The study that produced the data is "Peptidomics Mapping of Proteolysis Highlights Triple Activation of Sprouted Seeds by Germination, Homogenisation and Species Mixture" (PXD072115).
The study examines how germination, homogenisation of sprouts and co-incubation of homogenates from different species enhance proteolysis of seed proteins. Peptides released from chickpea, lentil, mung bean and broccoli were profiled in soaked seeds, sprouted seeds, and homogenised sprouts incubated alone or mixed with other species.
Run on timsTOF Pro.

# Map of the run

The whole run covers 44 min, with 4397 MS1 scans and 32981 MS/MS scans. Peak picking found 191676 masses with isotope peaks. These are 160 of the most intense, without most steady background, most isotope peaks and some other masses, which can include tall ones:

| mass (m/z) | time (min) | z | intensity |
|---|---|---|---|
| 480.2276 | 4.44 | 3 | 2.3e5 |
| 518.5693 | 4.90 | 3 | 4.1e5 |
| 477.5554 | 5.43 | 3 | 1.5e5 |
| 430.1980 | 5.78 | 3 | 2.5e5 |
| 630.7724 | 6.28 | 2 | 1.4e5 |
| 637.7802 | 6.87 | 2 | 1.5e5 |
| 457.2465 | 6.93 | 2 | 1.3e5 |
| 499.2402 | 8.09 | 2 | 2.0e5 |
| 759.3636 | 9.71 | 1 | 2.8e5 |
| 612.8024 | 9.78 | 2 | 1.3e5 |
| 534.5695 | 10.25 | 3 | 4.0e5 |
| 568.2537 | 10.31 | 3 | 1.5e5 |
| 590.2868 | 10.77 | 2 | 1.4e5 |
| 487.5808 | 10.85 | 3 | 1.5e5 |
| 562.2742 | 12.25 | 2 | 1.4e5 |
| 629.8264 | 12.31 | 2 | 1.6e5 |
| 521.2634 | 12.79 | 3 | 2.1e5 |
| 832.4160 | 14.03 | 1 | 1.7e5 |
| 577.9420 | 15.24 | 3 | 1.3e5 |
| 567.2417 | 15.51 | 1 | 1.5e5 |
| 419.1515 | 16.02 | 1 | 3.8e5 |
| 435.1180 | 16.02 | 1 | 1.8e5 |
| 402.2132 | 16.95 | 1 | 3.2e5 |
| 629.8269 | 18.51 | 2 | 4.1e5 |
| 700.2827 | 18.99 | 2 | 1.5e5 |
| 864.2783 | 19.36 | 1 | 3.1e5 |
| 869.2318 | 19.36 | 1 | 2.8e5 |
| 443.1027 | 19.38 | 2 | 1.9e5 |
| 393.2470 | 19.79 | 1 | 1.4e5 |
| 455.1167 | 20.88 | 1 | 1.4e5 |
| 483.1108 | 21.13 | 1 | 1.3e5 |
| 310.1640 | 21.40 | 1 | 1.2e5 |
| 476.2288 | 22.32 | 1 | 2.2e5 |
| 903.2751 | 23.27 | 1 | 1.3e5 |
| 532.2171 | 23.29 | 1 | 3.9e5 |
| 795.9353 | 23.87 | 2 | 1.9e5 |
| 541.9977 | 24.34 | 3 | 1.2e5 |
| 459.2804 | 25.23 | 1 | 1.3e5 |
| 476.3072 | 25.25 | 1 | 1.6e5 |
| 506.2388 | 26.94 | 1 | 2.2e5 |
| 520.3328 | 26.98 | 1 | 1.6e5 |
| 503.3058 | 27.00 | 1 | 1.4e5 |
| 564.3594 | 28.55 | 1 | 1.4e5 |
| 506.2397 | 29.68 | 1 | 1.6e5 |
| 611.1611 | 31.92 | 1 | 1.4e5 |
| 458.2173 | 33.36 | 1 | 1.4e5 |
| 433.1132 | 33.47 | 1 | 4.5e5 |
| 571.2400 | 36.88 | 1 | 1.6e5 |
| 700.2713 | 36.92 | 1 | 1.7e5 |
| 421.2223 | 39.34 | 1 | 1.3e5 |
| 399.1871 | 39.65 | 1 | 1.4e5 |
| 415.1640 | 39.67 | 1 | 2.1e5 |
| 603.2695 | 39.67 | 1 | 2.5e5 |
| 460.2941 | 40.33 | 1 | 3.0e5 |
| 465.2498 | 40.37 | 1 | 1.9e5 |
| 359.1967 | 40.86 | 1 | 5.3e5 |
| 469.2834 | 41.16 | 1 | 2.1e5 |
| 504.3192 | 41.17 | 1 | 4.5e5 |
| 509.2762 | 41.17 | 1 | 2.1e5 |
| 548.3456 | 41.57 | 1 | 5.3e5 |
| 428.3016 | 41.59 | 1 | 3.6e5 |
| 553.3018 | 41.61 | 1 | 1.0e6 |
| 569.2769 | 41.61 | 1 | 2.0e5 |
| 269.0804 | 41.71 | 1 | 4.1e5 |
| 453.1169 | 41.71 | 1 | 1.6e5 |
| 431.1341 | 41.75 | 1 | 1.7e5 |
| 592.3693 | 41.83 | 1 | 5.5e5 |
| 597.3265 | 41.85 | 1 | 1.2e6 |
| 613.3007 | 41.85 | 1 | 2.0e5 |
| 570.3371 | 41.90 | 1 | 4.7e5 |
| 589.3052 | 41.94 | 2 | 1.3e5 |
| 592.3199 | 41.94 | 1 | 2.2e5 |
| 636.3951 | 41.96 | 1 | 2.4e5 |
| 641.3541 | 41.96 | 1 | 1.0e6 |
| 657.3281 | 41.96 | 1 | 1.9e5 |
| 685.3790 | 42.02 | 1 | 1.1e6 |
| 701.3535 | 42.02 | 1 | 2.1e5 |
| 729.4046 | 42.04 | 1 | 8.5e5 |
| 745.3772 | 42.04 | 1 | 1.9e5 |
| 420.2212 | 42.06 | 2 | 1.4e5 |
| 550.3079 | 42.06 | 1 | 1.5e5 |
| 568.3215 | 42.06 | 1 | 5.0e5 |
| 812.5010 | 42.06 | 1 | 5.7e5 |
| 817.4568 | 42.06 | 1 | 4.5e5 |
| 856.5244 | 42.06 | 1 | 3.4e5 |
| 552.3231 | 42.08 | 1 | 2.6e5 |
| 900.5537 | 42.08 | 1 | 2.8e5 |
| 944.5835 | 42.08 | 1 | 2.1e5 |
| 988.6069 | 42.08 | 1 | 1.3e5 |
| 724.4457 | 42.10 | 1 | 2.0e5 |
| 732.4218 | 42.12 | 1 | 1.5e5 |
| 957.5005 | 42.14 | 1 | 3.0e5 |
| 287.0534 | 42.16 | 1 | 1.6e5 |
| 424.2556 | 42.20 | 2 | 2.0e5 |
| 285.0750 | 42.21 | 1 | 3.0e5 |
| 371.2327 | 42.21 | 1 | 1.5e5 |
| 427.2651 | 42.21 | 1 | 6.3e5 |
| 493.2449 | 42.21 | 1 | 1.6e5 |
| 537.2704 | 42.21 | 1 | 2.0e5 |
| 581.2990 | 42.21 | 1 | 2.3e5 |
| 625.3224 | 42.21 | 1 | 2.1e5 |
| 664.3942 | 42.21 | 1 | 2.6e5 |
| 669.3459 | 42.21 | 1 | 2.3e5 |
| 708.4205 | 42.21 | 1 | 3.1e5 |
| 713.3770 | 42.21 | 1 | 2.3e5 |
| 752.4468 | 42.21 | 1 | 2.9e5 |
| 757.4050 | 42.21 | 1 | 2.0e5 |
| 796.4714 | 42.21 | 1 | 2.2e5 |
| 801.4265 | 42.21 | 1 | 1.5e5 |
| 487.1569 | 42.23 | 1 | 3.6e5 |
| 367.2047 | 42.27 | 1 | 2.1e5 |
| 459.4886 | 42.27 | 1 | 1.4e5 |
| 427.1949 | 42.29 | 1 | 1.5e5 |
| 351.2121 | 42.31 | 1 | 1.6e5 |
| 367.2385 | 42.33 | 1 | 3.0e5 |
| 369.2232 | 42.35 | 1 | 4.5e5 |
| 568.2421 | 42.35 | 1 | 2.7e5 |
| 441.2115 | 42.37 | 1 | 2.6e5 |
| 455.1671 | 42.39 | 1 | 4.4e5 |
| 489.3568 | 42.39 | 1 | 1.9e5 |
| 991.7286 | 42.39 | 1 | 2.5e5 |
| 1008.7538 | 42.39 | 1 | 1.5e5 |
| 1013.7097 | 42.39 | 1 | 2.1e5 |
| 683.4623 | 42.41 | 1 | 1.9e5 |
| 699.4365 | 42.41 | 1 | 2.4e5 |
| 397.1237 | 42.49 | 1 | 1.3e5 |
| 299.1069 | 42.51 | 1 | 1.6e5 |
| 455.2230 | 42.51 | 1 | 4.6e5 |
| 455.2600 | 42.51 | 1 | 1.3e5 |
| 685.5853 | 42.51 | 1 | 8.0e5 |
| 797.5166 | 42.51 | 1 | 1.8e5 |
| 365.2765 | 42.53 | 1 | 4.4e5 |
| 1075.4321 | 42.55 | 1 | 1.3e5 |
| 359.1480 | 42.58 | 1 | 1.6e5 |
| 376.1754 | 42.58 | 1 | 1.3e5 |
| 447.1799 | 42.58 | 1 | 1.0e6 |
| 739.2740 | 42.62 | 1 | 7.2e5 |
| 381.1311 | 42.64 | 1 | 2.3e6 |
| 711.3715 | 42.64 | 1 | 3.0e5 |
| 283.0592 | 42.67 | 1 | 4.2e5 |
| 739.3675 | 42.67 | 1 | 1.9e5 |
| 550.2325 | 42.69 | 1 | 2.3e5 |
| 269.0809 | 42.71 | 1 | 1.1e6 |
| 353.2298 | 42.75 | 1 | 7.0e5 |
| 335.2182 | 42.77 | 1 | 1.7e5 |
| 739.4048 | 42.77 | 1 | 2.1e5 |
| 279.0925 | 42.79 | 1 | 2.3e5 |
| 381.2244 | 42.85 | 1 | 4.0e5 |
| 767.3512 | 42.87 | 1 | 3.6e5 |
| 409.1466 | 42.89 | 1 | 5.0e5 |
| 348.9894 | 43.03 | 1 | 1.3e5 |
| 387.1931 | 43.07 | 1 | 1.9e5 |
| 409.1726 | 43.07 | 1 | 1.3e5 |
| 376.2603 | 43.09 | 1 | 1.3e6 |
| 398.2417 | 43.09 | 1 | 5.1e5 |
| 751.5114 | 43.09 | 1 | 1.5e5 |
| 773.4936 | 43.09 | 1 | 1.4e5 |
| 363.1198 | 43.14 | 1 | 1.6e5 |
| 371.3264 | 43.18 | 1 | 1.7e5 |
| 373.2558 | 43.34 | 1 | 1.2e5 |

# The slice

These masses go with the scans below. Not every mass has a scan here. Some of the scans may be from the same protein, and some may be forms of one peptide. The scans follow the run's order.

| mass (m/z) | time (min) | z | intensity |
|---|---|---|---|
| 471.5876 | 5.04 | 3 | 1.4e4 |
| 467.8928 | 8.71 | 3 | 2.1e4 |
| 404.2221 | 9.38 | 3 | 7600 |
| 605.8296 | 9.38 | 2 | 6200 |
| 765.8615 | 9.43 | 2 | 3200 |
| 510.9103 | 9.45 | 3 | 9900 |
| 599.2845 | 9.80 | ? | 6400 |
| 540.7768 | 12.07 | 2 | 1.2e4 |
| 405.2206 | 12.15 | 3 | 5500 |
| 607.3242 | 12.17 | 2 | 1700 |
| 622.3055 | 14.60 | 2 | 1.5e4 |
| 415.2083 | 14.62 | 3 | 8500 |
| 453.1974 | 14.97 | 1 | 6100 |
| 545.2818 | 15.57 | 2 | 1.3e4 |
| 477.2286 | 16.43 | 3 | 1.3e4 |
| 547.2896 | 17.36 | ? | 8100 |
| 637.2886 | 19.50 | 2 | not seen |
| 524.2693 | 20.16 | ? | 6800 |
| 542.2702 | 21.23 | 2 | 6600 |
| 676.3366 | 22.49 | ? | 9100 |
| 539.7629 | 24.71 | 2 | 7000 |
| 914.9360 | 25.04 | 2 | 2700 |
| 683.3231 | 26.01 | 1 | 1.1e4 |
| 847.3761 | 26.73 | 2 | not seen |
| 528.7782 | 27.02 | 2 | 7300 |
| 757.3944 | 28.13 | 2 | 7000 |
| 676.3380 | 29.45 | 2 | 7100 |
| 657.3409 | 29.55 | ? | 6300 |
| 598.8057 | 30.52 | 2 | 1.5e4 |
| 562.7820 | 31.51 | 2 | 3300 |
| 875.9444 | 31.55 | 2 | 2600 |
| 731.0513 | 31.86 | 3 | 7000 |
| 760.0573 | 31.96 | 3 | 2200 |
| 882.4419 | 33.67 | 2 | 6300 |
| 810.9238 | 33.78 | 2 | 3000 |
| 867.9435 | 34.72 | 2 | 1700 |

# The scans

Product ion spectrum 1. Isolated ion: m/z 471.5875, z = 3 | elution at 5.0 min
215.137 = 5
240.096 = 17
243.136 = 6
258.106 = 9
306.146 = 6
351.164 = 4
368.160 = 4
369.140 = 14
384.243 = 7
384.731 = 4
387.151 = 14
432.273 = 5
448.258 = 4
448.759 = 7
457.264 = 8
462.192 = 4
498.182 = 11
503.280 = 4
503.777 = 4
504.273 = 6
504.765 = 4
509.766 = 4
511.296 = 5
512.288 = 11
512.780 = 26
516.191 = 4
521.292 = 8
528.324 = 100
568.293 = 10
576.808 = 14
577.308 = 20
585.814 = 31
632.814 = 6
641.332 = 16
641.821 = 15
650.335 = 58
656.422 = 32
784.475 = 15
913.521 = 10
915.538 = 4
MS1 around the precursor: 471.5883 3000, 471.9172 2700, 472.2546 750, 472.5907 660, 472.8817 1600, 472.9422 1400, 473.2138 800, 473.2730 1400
What each peak is: 215.137 a2, 240.096 int(EQ-H2O), 243.136 b2, 258.106 int(EQ), 369.140 int(EEQ-H2O), 387.151 int(EEQ), 448.258 y7-H2O^2, 457.264 y7^2, 511.296 y4-NH3, 512.288 y8-H2O^2, 512.780 y8-NH3^2, 516.191 int(EEQE), 521.292 y8^2, 528.324 y4, 576.808 y9-H2O^2, 585.814 y9^2, 641.332 y10-H2O^2, 641.821 y10-NH3^2, 650.335 y10^2, 656.422 y5, 784.475 y6, 913.521 y7
Assignment: LEEQEQKPKQR
ID confidence: high
Other contenders: none

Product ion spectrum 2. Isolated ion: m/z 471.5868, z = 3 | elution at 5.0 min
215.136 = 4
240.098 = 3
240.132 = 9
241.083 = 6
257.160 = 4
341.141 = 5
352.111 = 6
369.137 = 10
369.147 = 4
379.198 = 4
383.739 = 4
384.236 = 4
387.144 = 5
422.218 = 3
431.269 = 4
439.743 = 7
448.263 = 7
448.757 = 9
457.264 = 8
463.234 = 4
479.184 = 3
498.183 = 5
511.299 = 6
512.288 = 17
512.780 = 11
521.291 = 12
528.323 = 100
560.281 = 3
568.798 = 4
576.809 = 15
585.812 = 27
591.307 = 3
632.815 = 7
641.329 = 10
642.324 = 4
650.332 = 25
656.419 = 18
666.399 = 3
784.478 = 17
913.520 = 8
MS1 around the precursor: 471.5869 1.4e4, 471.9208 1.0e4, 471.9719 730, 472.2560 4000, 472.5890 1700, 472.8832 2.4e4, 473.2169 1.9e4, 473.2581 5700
The same precursor as scan 1 and at about the same time. The peaks in common include that scan's y4, y5, y6, y7, y7^2, y8^2, y9^2 and y10^2.
What each peak is: 215.136 a2, 257.160 int(QK), 431.269 y3, 448.263 y7-H2O^2, 448.757 y7-NH3^2, 457.264 y7^2, 511.299 y4-NH3, 512.288 y8-H2O^2, 512.780 y8-NH3^2, 521.291 y8^2, 528.323 y4, 576.809 y9-H2O^2, 585.812 y9^2, 641.329 y10-H2O^2, 650.332 y10^2, 656.419 y5, 784.478 y6, 913.520 y7
Assignment: LEEQEQKPKQR
ID confidence: high
Other contenders: none

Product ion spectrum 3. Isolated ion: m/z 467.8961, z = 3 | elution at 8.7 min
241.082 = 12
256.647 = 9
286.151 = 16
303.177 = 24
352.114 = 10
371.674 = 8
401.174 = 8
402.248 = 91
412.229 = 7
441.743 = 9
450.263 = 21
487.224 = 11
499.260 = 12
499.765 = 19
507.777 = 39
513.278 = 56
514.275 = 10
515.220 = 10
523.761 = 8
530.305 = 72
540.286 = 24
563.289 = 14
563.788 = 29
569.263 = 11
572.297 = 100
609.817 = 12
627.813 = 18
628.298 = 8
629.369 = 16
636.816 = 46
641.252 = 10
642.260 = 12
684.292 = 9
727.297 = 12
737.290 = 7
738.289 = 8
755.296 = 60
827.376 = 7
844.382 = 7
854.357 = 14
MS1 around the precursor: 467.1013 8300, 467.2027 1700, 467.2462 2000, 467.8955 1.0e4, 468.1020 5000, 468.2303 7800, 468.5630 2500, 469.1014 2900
What each peak is: 241.082 b2-H2O, 286.151 y2-NH3, 303.177 y2, 402.248 y3, 441.743 y7-NH3^2, 450.263 y7^2, 499.260 y8-NH3^2, 507.777 y8^2, 513.278 y4-NH3, 515.220 int(EDRN), 530.305 y4, 563.289 y9-H2O^2, 563.788 y9-NH3^2, 572.297 y9^2, 627.813 y10-H2O^2, 628.298 y10-NH3^2, 629.369 y5, 636.816 y10^2, 641.252 b5-H2O, 755.296 b6-H2O, 854.357 b7-H2O
Assignment: EEEDRNVQVQR
ID confidence: high
Other contenders: none

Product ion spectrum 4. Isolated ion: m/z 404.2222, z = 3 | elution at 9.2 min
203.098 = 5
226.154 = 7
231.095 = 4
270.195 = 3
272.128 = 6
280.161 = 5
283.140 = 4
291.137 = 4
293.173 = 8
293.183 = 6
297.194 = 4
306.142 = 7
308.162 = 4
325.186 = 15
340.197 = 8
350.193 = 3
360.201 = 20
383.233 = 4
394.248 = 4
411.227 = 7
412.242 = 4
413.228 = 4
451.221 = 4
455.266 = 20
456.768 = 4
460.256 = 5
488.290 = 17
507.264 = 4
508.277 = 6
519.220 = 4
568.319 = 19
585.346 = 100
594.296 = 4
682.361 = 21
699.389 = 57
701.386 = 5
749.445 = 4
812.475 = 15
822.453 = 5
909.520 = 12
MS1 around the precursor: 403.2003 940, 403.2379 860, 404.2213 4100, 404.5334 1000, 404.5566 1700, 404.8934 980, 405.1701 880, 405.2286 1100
What each peak is: 226.154 int(PK), 231.095 b2, 293.173 y5^2, 325.186 int(PLN), 340.197 int(NPK), 350.193 y6^2, 360.201 y3, 455.266 y8^2, 488.290 y4, 568.319 y5-NH3, 585.346 y5, 682.361 y6-NH3, 699.389 y6, 812.475 y7, 909.520 y8
Assignment: TEAPLNPKANR
ID confidence: high
Other contenders: none

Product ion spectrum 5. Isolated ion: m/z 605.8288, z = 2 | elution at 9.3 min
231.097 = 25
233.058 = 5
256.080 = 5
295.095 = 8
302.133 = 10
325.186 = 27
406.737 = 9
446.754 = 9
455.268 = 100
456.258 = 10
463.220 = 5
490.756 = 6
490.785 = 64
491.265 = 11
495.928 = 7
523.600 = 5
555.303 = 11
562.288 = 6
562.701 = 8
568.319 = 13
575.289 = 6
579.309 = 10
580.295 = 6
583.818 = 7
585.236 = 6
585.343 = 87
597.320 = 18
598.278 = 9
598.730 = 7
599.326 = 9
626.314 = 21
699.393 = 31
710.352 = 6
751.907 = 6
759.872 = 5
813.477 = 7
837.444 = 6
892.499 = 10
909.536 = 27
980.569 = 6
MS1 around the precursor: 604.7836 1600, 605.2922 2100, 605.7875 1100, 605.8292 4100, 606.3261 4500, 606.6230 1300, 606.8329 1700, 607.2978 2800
Same neutral mass as scan 4, at another charge and at about the same time. The peaks in common include scan 4's b2, y5, y6, y8 and y8^2.
What each peak is: 231.097 b2, 302.133 b3, 325.186 int(PLN), 406.737 y7^2, 446.754 y8-NH3^2, 455.268 y8^2, 490.785 y9^2, 555.303 y10^2, 568.319 y5-NH3, 585.343 y5, 597.320 p-NH3^2, 626.314 b6, 699.393 y6, 892.499 y8-NH3, 909.536 y8, 980.569 y9
Assignment: TEAPLNPKANR
ID confidence: high
Other contenders: none

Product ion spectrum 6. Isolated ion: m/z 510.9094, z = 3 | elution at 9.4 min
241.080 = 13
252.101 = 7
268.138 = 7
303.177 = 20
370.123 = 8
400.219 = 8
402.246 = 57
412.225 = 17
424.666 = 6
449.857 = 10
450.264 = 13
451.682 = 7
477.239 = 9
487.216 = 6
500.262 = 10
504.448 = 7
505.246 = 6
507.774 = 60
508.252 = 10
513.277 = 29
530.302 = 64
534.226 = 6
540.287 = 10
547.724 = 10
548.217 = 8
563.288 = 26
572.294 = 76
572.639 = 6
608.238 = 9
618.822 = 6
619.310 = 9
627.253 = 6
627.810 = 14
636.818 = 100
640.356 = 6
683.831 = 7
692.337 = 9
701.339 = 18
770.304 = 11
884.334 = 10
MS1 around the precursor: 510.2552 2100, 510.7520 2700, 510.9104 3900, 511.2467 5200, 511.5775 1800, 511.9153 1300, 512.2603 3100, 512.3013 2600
Against scan 3, the neutral mass is about 129.04 Da heavier. Recurring here: scan 3's y2, y3, y4, y7^2, y8^2, y9^2 and y10^2.
What each peak is: 241.080 b2-H2O, 303.177 y2, 370.123 b3-H2O, 402.246 y3, 450.264 y7^2, 451.682 b7^2, 507.774 y8^2, 513.277 y4-NH3, 530.302 y4, 563.288 y9-H2O^2, 572.294 y9^2, 627.810 y10-H2O^2, 636.818 y10^2, 692.337 y11-H2O^2, 701.339 y11^2, 884.334 b7-H2O
Assignment: EEEEDRNVQVQR
ID confidence: high
Other contenders: none

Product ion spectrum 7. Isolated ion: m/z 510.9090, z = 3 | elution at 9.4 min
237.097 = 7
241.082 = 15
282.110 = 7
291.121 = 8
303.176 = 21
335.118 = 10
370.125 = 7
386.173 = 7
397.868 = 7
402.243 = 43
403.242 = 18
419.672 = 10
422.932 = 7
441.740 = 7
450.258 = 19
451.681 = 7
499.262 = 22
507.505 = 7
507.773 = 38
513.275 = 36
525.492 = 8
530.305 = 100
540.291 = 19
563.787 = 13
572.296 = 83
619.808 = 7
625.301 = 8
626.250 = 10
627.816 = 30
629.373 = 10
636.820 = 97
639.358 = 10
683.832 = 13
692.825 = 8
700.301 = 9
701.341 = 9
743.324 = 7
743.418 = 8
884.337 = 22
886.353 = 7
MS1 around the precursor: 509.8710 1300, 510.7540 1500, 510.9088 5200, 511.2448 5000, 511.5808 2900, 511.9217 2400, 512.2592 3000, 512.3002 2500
The same precursor as scan 6 and at about the same time. The peaks in common include scan 6's y2, y3, y4, y7^2, y8^2, y9^2, y10^2 and y11^2.
What each peak is: 241.082 b2-H2O, 303.176 y2, 370.125 b3-H2O, 402.243 y3, 441.740 y7-NH3^2, 450.258 y7^2, 451.681 b7^2, 499.262 y8-NH3^2, 507.773 y8^2, 513.275 y4-NH3, 530.305 y4, 563.787 y9-NH3^2, 572.296 y9^2, 627.816 y10-H2O^2, 629.373 y5, 636.820 y10^2, 692.825 y11-NH3^2, 701.341 y11^2, 743.418 y6, 884.337 b7-H2O
Assignment: EEEEDRNVQVQR
ID confidence: high
Other contenders: none

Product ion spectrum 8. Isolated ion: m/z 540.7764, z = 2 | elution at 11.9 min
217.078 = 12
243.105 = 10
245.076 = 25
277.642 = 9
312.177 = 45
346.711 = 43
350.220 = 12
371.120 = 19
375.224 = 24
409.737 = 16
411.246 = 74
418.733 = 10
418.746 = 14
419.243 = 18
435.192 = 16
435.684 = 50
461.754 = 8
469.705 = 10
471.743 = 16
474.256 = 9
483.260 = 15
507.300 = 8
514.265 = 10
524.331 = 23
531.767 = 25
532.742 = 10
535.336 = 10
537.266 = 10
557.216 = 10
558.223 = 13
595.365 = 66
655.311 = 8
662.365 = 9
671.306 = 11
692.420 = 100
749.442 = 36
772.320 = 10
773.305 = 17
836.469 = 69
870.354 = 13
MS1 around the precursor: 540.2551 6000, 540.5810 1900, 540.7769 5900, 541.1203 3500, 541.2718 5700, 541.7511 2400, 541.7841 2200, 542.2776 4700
What each peak is: 217.078 a2, 245.076 b2, 312.177 y2, 346.711 y6^2, 350.220 int(IVH), 371.120 b4-H2O, 375.224 y7^2, 409.737 y8-H2O^2, 411.246 y3, 418.746 y8^2, 474.256 y9-H2O^2, 483.260 y9^2, 507.300 y4-NH3, 524.331 y4, 531.767 p-H2O^2, 557.216 b6, 595.365 y5, 692.420 y6, 749.442 y7, 836.469 y8
Assignment: DESGPAIVHR
ID confidence: high
Other contenders: none

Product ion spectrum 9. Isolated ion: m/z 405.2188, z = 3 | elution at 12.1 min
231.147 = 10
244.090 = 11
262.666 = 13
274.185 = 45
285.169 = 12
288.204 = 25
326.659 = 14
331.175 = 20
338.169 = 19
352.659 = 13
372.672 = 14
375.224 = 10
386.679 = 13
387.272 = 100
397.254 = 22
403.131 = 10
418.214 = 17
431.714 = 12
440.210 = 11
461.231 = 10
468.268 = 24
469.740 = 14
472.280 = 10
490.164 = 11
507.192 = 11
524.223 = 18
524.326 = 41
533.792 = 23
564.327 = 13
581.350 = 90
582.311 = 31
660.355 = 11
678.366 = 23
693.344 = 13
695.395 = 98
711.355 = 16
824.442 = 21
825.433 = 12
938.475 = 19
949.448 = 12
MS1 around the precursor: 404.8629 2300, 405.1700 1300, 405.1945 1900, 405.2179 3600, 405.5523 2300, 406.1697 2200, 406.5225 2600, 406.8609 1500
What each peak is: 274.185 y2, 468.268 y4, 582.311 y5, 693.344 y6-H2O, 711.355 y6
Assignment: LFKNENGHVR
ID confidence: fairly high
Other contenders: none

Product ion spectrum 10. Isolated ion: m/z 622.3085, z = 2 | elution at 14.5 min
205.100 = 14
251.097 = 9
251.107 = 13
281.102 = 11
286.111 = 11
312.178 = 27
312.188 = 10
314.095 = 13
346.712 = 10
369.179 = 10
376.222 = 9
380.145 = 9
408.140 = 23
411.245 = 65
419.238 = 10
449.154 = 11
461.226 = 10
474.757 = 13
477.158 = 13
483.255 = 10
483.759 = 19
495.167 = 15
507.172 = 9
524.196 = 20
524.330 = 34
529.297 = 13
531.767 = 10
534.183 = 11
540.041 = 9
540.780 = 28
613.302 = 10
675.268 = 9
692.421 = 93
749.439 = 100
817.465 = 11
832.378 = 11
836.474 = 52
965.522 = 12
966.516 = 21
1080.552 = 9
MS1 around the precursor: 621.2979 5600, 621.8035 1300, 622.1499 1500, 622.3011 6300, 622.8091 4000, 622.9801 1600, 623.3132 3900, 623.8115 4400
Relative to scan 8, this peptide measures about 163.06 Da heavier. The peaks in common include that scan's y2, y3, y4, y6, y6^2, y7, y8 and y9^2. Moved by the same mass: scan 8's b2 to 408.140 (b3 here).
What each peak is: 251.107 a2, 312.178 y2, 346.712 y6^2, 380.145 a3, 408.140 b3, 411.245 y3, 474.757 y9-NH3^2, 477.158 b4-H2O, 483.255 y9^2, 495.167 b4, 524.330 y4, 531.767 y10-H2O^2, 534.183 b5-H2O, 540.780 y10^2, 613.302 p-H2O^2, 692.421 y6, 749.439 y7, 836.474 y8, 965.522 y9, 1080.552 y10
Assignment: YDESGPAIVHR
ID confidence: high
Other contenders: none

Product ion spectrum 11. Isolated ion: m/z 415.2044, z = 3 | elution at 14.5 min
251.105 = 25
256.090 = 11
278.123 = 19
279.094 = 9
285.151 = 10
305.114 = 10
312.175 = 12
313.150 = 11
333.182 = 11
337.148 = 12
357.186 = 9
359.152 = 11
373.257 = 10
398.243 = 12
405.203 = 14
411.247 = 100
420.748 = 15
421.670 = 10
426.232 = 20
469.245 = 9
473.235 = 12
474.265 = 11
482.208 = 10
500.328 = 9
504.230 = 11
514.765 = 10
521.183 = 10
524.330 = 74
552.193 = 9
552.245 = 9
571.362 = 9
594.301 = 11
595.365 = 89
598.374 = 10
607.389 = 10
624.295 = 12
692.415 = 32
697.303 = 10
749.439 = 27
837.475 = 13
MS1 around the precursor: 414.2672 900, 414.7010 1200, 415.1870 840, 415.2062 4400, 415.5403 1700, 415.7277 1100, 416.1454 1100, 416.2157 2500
Same neutral mass as scan 10, at another charge and at about the same time. Recurring here: scan 10's y2, y3, y4, y6 and y7.
What each peak is: 251.105 a2, 279.094 b2, 312.175 y2, 313.150 int(SGPA), 411.247 y3, 524.330 y4, 552.193 b5, 595.365 y5, 692.415 y6, 749.439 y7
Assignment: YDESGPAIVHR
ID confidence: high
Other contenders: none

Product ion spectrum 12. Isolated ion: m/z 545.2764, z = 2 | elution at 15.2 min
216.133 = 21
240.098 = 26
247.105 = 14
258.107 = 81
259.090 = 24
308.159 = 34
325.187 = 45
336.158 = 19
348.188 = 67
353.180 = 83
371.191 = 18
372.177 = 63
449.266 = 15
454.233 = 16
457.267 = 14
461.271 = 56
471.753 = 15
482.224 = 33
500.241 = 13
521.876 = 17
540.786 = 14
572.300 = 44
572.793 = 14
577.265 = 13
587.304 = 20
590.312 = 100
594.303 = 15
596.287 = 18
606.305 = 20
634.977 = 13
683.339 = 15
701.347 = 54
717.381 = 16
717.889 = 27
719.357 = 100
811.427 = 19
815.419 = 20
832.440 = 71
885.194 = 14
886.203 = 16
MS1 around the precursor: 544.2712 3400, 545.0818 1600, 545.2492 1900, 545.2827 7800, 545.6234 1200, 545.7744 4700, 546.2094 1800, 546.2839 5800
What each peak is: 216.133 int(SK), 240.098 b2-H2O, 258.107 b2, 259.090 int(EE), 348.188 y3, 353.180 b3-H2O, 371.191 b3, 372.177 int(IEE), 461.271 y4, 471.753 y8-H2O^2, 482.224 b4-H2O, 500.241 b4, 572.300 y5-H2O, 590.312 y5, 701.347 y6-H2O, 719.357 y6, 815.419 y7-NH3, 832.440 y7
Assignment: EQIEELSKN
ID confidence: high
Other contenders: none

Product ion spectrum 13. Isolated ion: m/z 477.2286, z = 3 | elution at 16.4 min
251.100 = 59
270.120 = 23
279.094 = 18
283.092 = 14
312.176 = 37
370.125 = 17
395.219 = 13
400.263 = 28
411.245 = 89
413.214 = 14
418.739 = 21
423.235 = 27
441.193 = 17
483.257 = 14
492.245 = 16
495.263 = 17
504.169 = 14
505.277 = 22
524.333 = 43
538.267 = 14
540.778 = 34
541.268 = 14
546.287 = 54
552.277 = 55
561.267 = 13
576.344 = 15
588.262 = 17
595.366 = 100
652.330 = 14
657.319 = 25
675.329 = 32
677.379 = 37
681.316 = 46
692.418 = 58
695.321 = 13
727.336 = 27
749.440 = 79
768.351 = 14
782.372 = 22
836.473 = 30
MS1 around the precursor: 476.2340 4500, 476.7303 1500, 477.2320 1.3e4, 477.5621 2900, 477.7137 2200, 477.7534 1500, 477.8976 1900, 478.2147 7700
Compared with scan 10, this peptide measures about 186.06 Da heavier. The peaks in common include scan 10's y2, y3, y4, y6, y7, y8, y9^2 and y10^2.
What each peak is: 251.100 int(YD-CO), 279.094 int(YD), 312.176 y2, 411.245 y3, 418.739 y8^2, 483.257 y9^2, 524.333 y4, 540.778 y10^2, 595.366 y5, 692.418 y6, 749.440 y7, 836.473 y8
Assignment: GEYDESGPAIVHR
ID confidence: high
Other contenders: none

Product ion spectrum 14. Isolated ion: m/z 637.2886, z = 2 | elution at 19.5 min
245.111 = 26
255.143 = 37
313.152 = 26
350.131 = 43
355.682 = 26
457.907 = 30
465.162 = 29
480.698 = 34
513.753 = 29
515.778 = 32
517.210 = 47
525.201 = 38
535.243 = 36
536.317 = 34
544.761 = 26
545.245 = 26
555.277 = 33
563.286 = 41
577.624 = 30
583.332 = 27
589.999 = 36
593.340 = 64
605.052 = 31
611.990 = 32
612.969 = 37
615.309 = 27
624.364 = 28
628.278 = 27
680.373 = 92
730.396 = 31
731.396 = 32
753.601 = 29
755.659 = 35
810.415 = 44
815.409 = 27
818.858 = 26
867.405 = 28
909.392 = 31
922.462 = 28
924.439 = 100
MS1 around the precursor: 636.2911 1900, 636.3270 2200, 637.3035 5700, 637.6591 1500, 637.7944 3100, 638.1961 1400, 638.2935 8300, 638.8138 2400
Compared with scan 13, the neutral mass is about 156.10 Da lighter. Shifted by that mass: that scan's y3 to 255.143 (y2 here), y6 to 536.317 (y5 here), y7 to 593.340 (y6 here), y8 to 680.373 (y7 here).
What each peak is: 255.143 y2, 313.152 int(SGPA), 350.131 b3, 465.162 b4, 535.243 y10-H2O^2, 536.317 y5, 593.340 y6, 628.278 p-H2O^2, 680.373 y7, 924.439 y9
Assignment: GEYDESGPAIVH
ID confidence: high
Other contenders: none

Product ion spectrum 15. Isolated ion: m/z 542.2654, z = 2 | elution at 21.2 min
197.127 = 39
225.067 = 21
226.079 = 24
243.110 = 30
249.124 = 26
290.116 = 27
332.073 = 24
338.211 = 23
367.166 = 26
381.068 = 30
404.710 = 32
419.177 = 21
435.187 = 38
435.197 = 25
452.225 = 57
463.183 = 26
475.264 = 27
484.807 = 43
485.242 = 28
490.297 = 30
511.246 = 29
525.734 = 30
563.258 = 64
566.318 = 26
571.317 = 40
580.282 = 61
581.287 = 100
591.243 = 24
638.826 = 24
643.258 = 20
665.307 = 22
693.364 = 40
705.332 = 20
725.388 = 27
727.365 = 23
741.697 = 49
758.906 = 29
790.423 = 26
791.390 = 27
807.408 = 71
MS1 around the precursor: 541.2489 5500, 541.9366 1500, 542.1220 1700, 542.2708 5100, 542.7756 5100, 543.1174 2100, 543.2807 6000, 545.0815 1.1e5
What each peak is: 249.124 a2, 435.197 y3-NH3, 452.225 y3, 563.258 y4-NH3, 580.282 y4, 693.364 y5, 807.408 y6
Assignment: FENLQNYR
ID confidence: high
Other contenders: none

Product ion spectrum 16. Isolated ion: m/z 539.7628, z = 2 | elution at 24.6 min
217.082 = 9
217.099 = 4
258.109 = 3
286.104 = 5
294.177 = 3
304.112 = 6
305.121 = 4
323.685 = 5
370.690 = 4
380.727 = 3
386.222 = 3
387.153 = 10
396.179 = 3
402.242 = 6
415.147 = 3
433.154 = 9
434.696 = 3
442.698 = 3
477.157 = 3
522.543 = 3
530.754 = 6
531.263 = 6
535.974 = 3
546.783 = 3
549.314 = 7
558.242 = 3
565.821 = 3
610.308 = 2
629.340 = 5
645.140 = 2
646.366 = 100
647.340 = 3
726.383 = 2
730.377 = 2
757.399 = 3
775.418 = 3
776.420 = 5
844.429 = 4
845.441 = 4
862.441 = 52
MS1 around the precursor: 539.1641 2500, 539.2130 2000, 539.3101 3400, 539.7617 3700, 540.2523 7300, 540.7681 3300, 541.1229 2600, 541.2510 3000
What each peak is: 217.082 b2, 286.104 b3-H2O, 304.112 b3, 323.685 y5^2, 402.242 y3, 415.147 b4-H2O, 433.154 b4, 530.754 p-H2O^2, 549.314 y4, 629.340 y5-NH3, 646.366 y5, 757.399 y6-H2O, 775.418 y6, 844.429 y7-H2O, 862.441 y7
Assignment: SESEPFNLR
ID confidence: high
Other contenders: none

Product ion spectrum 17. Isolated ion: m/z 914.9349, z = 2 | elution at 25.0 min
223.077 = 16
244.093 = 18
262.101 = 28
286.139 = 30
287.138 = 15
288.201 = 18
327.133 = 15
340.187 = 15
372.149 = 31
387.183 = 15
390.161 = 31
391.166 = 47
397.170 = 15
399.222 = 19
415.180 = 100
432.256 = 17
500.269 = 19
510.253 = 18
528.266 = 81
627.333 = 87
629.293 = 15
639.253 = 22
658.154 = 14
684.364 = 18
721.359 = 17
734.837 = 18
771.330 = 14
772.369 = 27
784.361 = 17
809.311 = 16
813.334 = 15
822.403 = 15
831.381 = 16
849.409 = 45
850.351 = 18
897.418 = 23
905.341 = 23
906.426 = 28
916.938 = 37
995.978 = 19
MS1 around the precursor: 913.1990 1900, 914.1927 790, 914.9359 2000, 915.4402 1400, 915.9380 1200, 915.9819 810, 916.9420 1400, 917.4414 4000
What each peak is: 244.093 y2-H2O, 262.101 y2, 286.139 b3, 372.149 y3-H2O, 390.161 y3, 397.170 b4-H2O, 399.222 int(ELVG), 415.180 b4, 500.269 a5, 510.253 b5-H2O, 528.266 b5, 627.333 b6, 772.369 y13^2, 906.426 p-NH3^2
Assignment: GEVELVGLRNENEQEN
ID confidence: fairly high
Other contenders: none

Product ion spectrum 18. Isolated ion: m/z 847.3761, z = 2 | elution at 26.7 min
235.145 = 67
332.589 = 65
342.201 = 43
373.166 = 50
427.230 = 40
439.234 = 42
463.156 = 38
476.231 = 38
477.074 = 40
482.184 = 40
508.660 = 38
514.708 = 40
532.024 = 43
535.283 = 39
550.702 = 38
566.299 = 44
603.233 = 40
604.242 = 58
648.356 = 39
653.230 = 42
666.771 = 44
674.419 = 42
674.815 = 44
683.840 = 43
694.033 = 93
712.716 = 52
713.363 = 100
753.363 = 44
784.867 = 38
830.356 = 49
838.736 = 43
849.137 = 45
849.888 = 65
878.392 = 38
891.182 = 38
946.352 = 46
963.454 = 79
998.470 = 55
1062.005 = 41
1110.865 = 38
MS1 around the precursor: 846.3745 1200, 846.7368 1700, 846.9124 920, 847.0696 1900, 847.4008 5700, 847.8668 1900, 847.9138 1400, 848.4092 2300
What each peak is: 566.299 y5, 603.233 b6, 713.363 y6, 963.454 y8
Assignment: SGSENQQSYFQGFSK
ID confidence: medium
Other contenders: none

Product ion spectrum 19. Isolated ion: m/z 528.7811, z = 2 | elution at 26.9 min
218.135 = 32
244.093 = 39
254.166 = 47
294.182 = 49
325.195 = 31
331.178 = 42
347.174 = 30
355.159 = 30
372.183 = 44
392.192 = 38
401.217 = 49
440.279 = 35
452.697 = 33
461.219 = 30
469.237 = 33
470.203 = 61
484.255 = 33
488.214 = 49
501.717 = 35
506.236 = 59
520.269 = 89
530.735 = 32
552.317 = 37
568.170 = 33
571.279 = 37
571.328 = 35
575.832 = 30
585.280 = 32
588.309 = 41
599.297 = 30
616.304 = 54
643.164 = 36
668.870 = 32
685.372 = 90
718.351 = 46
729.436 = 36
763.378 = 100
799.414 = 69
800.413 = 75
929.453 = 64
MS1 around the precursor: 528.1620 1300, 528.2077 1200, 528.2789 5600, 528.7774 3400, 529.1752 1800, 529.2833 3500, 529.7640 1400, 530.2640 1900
What each peak is: 294.182 y2, 355.159 b3-NH3, 372.183 b3, 469.237 b4, 488.214 int(ENPF), 506.236 int(NPFF), 520.269 p-NH3^2, 588.309 y4, 616.304 b5, 685.372 y5, 763.378 b6, 799.414 y6
Assignment: KENPFFFK
ID confidence: high
Other contenders: none

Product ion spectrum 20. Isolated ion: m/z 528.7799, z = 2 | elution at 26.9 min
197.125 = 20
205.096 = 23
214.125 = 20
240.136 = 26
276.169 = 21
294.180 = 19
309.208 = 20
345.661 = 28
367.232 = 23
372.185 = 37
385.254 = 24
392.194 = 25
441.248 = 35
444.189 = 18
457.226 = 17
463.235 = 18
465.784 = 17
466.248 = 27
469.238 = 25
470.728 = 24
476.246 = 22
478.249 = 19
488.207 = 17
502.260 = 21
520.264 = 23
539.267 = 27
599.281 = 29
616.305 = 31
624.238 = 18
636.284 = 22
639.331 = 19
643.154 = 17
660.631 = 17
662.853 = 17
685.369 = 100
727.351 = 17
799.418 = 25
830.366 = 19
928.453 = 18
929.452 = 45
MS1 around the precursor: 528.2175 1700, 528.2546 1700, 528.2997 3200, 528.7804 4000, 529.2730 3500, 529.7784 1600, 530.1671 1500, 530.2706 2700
Same precursor as scan 19 and at about the same time. Shared peaks include that scan's b3, b4, b5, y2, y5 and y6.
What each peak is: 240.136 b2-H2O, 276.169 y2-H2O, 294.180 y2, 372.185 b3, 392.194 int(PFF), 441.248 y3, 469.238 b4, 520.264 p-NH3^2, 539.267 int(PFFF), 599.281 b5-NH3, 616.305 b5, 685.369 y5, 799.418 y6, 928.453 y7
Assignment: KENPFFFK
ID confidence: high
Other contenders: none

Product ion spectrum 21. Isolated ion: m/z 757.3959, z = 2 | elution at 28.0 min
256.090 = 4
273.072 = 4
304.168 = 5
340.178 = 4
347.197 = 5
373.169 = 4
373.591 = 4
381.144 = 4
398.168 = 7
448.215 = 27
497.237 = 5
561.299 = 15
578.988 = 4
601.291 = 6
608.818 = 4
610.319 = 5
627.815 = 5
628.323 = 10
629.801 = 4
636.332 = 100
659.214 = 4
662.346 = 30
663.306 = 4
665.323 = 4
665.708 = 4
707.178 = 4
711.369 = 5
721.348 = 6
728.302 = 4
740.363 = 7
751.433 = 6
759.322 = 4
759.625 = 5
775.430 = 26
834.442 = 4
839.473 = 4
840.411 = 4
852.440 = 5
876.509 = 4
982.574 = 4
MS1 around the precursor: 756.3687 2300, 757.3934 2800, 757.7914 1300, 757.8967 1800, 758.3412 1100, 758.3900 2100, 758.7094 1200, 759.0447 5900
What each peak is: 398.168 int(PDGQ), 448.215 y4, 497.237 int(PDGQV), 561.299 y5, 610.319 int(PDGQVI), 627.815 y12-NH3^2, 636.332 y12^2, 662.346 y6, 721.348 b7-H2O, 775.430 y7, 834.442 b8-H2O, 852.440 b8
Assignment: ELPDGQVITIGSER
ID confidence: fairly high
Other contenders: none

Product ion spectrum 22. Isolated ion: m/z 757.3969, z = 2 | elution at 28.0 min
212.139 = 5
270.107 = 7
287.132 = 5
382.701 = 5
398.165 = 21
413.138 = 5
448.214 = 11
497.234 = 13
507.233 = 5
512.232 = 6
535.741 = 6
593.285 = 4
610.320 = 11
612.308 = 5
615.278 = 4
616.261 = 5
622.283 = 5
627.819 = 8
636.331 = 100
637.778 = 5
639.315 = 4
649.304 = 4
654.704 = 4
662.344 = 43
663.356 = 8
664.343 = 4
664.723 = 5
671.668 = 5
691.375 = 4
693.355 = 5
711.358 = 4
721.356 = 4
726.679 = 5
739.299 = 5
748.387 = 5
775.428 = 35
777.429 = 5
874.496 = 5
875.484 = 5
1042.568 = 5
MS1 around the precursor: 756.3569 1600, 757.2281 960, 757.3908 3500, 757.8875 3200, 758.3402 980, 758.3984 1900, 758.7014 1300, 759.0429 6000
The same precursor as scan 21 and at about the same time. The peaks in common include that scan's y4, y6, y7 and y12^2.
What each peak is: 270.107 int(PDG), 287.132 y2-NH3, 398.165 int(PDGQ), 448.214 y4, 497.234 int(PDGQV), 512.232 b5, 610.320 int(PDGQVI), 622.283 b6-H2O, 627.819 y12-NH3^2, 636.331 y12^2, 662.344 y6, 721.356 b7-H2O, 748.387 p-H2O^2, 775.428 y7, 874.496 y8
Assignment: ELPDGQVITIGSER
ID confidence: fairly high
Other contenders: none

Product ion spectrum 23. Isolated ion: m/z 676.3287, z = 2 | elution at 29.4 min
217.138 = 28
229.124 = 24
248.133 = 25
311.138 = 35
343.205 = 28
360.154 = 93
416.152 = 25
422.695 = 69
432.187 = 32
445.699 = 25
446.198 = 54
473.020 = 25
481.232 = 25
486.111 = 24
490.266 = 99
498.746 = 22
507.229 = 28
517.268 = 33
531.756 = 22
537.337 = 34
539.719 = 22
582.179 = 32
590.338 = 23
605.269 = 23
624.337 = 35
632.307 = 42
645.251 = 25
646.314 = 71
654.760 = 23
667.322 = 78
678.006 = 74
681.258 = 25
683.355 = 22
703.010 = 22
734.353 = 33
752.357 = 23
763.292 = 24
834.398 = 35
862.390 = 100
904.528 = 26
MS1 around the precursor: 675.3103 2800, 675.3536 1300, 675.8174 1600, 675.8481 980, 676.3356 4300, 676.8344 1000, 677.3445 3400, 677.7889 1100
What each peak is: 343.205 b3, 422.695 b8-H2O^2, 490.266 y4, 517.268 b5, 646.314 b6, 667.322 p-H2O^2, 834.398 a8, 862.390 b8
Assignment: RSVSSESEPFNL
ID confidence: medium
Other contenders: none

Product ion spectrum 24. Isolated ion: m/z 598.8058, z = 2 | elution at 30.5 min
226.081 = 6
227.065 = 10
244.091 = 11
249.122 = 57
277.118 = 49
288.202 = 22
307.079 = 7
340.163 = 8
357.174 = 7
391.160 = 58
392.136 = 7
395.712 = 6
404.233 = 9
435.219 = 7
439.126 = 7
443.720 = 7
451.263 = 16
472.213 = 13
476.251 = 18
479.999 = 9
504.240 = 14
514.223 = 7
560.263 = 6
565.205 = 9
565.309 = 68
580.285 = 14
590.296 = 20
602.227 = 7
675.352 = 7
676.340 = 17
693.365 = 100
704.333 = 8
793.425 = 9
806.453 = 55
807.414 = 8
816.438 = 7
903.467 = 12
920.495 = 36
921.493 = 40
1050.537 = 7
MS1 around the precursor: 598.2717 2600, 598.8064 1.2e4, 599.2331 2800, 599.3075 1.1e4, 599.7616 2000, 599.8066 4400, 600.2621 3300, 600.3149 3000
What each peak is: 357.174 int(ENL), 391.160 int(FEN), 476.251 a4, 504.240 b4, 580.285 y4, 590.296 p-NH3^2, 676.340 y5-NH3, 693.365 y5, 807.414 y6
Assignment: LFENLQNYR
ID confidence: very low
Other contenders: IFENLQNYR, very low

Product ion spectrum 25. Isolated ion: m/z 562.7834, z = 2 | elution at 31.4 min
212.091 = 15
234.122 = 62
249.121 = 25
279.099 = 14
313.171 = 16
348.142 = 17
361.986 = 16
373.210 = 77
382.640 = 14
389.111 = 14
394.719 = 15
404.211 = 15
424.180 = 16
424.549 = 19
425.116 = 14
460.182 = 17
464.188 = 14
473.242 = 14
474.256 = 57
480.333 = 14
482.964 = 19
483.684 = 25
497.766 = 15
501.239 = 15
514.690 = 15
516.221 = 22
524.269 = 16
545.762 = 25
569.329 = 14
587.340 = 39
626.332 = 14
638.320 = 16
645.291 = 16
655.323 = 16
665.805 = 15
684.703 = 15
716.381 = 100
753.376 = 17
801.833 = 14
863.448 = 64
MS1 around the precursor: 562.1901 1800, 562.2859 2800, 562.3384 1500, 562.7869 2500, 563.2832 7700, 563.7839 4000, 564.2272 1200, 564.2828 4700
What each peak is: 234.122 a2, 373.210 y3, 474.256 y4, 569.329 y5-H2O, 587.340 y5, 716.381 y6, 863.448 y7
Assignment: NFFEITPEK
ID confidence: high
Other contenders: none

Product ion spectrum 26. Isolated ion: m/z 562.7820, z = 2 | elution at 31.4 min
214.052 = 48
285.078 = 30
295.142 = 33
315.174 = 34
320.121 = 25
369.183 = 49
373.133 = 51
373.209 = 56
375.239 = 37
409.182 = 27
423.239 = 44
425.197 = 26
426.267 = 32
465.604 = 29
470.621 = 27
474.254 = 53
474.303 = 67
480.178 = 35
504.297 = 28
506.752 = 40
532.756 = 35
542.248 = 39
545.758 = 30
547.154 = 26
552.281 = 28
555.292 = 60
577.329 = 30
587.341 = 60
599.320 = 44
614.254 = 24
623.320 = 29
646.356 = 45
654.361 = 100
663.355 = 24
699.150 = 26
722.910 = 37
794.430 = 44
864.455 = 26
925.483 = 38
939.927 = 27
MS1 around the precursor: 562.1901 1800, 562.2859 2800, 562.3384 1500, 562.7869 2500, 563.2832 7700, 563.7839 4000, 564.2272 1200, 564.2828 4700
The same precursor as scan 25 and at about the same time. The peaks in common include that scan's y3, y4 and y5.
What each peak is: 373.209 y3, 409.182 b3, 474.254 y4, 587.341 y5
Assignment: NFFEITPEK
ID confidence: medium
Other contenders: none

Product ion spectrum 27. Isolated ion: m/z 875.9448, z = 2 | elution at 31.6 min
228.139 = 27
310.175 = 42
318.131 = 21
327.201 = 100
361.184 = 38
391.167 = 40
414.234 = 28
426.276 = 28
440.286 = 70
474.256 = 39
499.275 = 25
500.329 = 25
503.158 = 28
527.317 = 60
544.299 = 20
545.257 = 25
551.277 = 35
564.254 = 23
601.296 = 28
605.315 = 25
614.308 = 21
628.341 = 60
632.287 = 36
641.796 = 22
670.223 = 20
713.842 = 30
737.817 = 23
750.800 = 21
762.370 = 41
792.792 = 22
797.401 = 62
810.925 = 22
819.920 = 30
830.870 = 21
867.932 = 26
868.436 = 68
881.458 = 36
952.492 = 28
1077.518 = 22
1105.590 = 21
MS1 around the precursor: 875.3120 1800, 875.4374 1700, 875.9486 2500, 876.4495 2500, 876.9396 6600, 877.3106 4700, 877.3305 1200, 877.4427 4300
What each peak is: 228.139 b2, 310.175 b3-NH3, 327.201 b3, 361.184 y3, 440.286 b4, 527.317 b5, 628.341 y6, 762.370 y15^2
Assignment: NIVLSGGSTM[Oxidation]FPGIADR
ID confidence: very low
Other contenders: none

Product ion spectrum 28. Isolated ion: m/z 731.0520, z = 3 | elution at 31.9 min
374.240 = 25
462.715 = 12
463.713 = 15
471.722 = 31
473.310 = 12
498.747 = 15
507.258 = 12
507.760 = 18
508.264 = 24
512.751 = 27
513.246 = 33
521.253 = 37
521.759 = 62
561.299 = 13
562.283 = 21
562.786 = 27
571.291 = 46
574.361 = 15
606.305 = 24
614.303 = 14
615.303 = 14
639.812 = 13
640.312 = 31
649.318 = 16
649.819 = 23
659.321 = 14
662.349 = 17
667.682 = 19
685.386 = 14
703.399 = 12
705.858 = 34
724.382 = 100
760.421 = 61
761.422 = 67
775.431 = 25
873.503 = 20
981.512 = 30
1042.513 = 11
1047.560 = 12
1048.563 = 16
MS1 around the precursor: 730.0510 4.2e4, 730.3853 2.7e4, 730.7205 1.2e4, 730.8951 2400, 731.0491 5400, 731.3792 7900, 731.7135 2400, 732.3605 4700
Relative to scan 21, the neutral mass is about 677.36 Da heavier. Shared peaks include that scan's y5, y6 and y7.
What each peak is: 561.299 y5, 659.321 b12^2, 662.349 y6, 775.431 y7
Assignment: AVEKSYELPDGQVITIGSER
ID confidence: low
Other contenders: none

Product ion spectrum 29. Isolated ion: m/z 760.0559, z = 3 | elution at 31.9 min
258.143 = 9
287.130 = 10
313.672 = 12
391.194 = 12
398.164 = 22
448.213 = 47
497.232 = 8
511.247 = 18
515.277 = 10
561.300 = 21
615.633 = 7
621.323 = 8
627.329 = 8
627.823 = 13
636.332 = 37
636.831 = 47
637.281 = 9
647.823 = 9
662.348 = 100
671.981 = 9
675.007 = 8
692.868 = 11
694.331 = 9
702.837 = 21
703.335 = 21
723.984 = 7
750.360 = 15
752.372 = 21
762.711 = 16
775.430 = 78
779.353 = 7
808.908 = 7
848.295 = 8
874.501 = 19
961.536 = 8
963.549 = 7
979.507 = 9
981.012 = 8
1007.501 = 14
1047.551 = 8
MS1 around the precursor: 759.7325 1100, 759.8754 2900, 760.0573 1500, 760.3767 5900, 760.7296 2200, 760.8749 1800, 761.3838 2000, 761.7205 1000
Against scan 22, the neutral mass is about 764.37 Da heavier. The peaks in common include scan 22's y4, y6, y7, y8 and y12^2.
What each peak is: 258.143 b3, 287.130 y2-NH3, 391.194 y3, 398.164 int(PDGQ), 448.213 y4, 497.232 int(PDGQV), 515.277 b5, 561.300 y5, 627.329 y12-H2O^2, 627.823 y12-NH3^2, 636.332 y12^2, 636.831 y12^2 isotope, 662.348 y6, 692.868 y13^2, 694.331 b13-NH3^2, 702.837 b13^2, 703.335 b13^2 isotope, 752.372 b14^2, 775.430 y7, 808.908 b15^2, 874.501 y8, 979.507 b19-NH3^2, 1007.501 b9
Assignment: SAVEKSYELPDGQVITIGSER
ID confidence: high
Other contenders: none

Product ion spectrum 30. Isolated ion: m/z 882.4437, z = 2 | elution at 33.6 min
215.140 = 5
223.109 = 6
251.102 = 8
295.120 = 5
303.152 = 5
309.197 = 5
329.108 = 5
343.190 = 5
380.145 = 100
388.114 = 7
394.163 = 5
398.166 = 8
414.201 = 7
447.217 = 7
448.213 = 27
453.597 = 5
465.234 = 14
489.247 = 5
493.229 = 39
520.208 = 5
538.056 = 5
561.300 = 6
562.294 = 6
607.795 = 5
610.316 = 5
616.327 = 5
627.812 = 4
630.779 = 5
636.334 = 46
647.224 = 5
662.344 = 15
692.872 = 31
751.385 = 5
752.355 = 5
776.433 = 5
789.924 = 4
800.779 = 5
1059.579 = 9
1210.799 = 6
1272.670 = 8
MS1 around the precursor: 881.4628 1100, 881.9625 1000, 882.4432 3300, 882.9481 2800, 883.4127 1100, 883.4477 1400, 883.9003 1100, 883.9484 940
Relative to scan 22, this peptide measures about 250.09 Da heavier. Recurring here: that scan's y4, y6 and y12^2.
What each peak is: 215.140 int(IT), 223.109 a2, 251.102 b2, 380.145 b3, 398.166 int(PDGQ), 448.213 y4, 465.234 a4, 493.229 b4, 561.300 y5, 610.316 int(PDGQVI), 627.812 y12-NH3^2, 636.334 y12^2, 662.344 y6, 692.872 y13^2, 1059.579 y10
Assignment: SYELPDGQVITIGSER
ID confidence: fairly high
Other contenders: none

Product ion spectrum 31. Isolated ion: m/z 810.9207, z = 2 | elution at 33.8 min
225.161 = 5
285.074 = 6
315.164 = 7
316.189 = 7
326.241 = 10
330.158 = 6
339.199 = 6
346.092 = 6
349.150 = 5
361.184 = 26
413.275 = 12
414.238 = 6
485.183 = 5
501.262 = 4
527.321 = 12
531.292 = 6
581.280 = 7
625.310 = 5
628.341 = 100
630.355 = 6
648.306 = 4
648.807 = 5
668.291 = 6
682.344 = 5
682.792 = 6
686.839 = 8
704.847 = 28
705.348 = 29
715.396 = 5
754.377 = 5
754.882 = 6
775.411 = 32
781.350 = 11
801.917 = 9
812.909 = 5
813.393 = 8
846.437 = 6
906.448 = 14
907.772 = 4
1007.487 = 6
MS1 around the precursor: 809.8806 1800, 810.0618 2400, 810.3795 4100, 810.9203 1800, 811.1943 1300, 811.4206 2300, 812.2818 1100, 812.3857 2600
What each peak is: 315.164 int(LSGG), 326.241 b3, 361.184 y3, 413.275 b4, 527.321 b6, 531.292 y5, 628.341 y6, 648.306 y13^2, 648.807 y13^2 isotope, 704.847 y14^2, 705.348 y14^2 isotope, 715.396 b8, 754.377 y15^2, 754.882 y15^2 isotope, 775.411 y7, 801.917 p-H2O^2, 846.437 b9, 906.448 y8, 1007.487 y9
Assignment: IVLSGGSTMFPGIADR
ID confidence: high
Other contenders: none

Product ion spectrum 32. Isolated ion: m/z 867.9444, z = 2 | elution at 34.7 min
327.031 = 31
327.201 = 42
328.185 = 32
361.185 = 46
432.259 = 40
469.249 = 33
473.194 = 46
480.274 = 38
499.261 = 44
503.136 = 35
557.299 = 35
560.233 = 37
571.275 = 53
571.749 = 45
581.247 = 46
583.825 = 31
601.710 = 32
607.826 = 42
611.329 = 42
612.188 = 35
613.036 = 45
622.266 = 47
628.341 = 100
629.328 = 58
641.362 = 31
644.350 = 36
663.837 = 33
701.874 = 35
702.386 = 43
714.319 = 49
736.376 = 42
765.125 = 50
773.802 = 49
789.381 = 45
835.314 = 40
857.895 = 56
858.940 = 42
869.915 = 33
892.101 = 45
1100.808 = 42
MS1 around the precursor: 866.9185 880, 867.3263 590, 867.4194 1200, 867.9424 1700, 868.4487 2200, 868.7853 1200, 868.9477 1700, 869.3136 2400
What each peak is: none
Assignment: none found

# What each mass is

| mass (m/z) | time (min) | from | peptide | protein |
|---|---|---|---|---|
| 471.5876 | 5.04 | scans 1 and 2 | LEEQEQKPKQR | Vicilin-like (A0A1S2XQR4) |
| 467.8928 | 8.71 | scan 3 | EEEDRNVQVQR | Vicilin-like (A0A1S2XQR4) |
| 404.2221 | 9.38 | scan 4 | TEAPLNPKANR | Actin-101-like (A0A1S2X9D4) |
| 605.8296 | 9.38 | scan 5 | TEAPLNPKANR | Actin-101-like (A0A1S2X9D4) |
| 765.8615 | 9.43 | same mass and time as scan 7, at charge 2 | EEEEDRNVQVQR | Vicilin-like (A0A1S2XQR4) |
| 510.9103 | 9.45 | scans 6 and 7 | EEEEDRNVQVQR | Vicilin-like (A0A1S2XQR4) |
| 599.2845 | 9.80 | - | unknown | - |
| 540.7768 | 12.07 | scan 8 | DESGPAIVHR | Actin-101-like (A0A1S2X9D4) |
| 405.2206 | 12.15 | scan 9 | LFKNENGHVR | Vicilin-like (A0A1S2XQR4) |
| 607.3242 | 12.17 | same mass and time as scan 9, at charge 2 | LFKNENGHVR | Vicilin-like (A0A1S2XQR4) |
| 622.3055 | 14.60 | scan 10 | YDESGPAIVHR | Actin-101-like (A0A1S2X9D4) |
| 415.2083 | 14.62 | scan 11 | YDESGPAIVHR | Actin-101-like (A0A1S2X9D4) |
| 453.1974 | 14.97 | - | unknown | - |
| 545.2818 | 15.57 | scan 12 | EQIEELSKN | Vicilin-like (A0A1S2XQR4) |
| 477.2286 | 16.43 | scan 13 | GEYDESGPAIVHR | Actin-101-like (A0A1S2X9D4) |
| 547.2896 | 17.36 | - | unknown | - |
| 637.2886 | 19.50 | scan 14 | GEYDESGPAIVH | Actin-101-like (A0A1S2X9D4) |
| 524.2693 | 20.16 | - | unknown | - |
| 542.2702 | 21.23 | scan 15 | FENLQNYR | Vicilin-like (A0A1S2XQR4) (or a close relative) |
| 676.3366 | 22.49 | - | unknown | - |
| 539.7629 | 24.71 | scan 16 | SESEPFNLR | Vicilin-like (A0A1S2XQR4) |
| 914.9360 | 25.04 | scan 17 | GEVELVGLRNENEQEN | Vicilin-like (A0A1S2XQR4) |
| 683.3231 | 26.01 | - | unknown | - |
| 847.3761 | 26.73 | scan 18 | SGSENQQSYFQGFSK (uncertain) | Vicilin-like (A0A1S2XQR4), if the peptide is right |
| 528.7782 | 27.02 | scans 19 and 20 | KENPFFFK | Vicilin-like (A0A1S2XQR4) |
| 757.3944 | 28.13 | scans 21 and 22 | ELPDGQVITIGSER | Actin-101-like (A0A1S2X9D4) |
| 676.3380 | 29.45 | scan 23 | RSVSSESEPFNL (uncertain) | Vicilin-like (A0A1S2XQR4), if the peptide is right |
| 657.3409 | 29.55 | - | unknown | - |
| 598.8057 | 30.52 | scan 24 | LFENLQNYR (only a guess) | Vicilin-like (A0A1S2XQR4) (or a close relative), if the peptide is right |
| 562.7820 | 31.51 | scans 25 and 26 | NFFEITPEK | Vicilin-like (A0A1S2XQR4) |
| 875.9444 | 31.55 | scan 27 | NIVLSGGSTM[Oxidation]FPGIADR (only a guess) | Actin-101-like (A0A1S2X9D4), if the peptide is right |
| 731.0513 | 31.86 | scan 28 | AVEKSYELPDGQVITIGSER (uncertain) | Actin-101-like (A0A1S2X9D4), if the peptide is right |
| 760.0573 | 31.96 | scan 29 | SAVEKSYELPDGQVITIGSER | Actin-101-like (A0A1S2X9D4) |
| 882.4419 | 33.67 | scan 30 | SYELPDGQVITIGSER | Actin-101-like (A0A1S2X9D4) |
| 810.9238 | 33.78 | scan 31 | IVLSGGSTMFPGIADR | Actin-101-like (A0A1S2X9D4) |
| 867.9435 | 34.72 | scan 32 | unknown | - |

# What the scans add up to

- Scans 1, 2, 3, 6, 7, 9, 12, 15, 16, 17, 19, 20 and 25: 10 peptides of Vicilin-like (LOC101515515, A0A1S2XQR4). These scans cover residues 27-34, 41-50, 62-69, 193-203, 226-234, 245-253, 265-273, 314-329 and 335-346 of its 455 residues. 1 of the peptides could also come from a close relative. Scans 18, 23, 24 and 26 may belong here too.
- Scans 4, 5, 8, 10, 11, 13, 14, 21, 22, 29, 30 and 31: 9 peptides of Actin-101-like (LOC101501090, A0A1S2X9D4). These scans cover residues 108-118, 236-256, 299-314 and 362-374 of its 377 residues. Scans 27 and 28 may belong here too.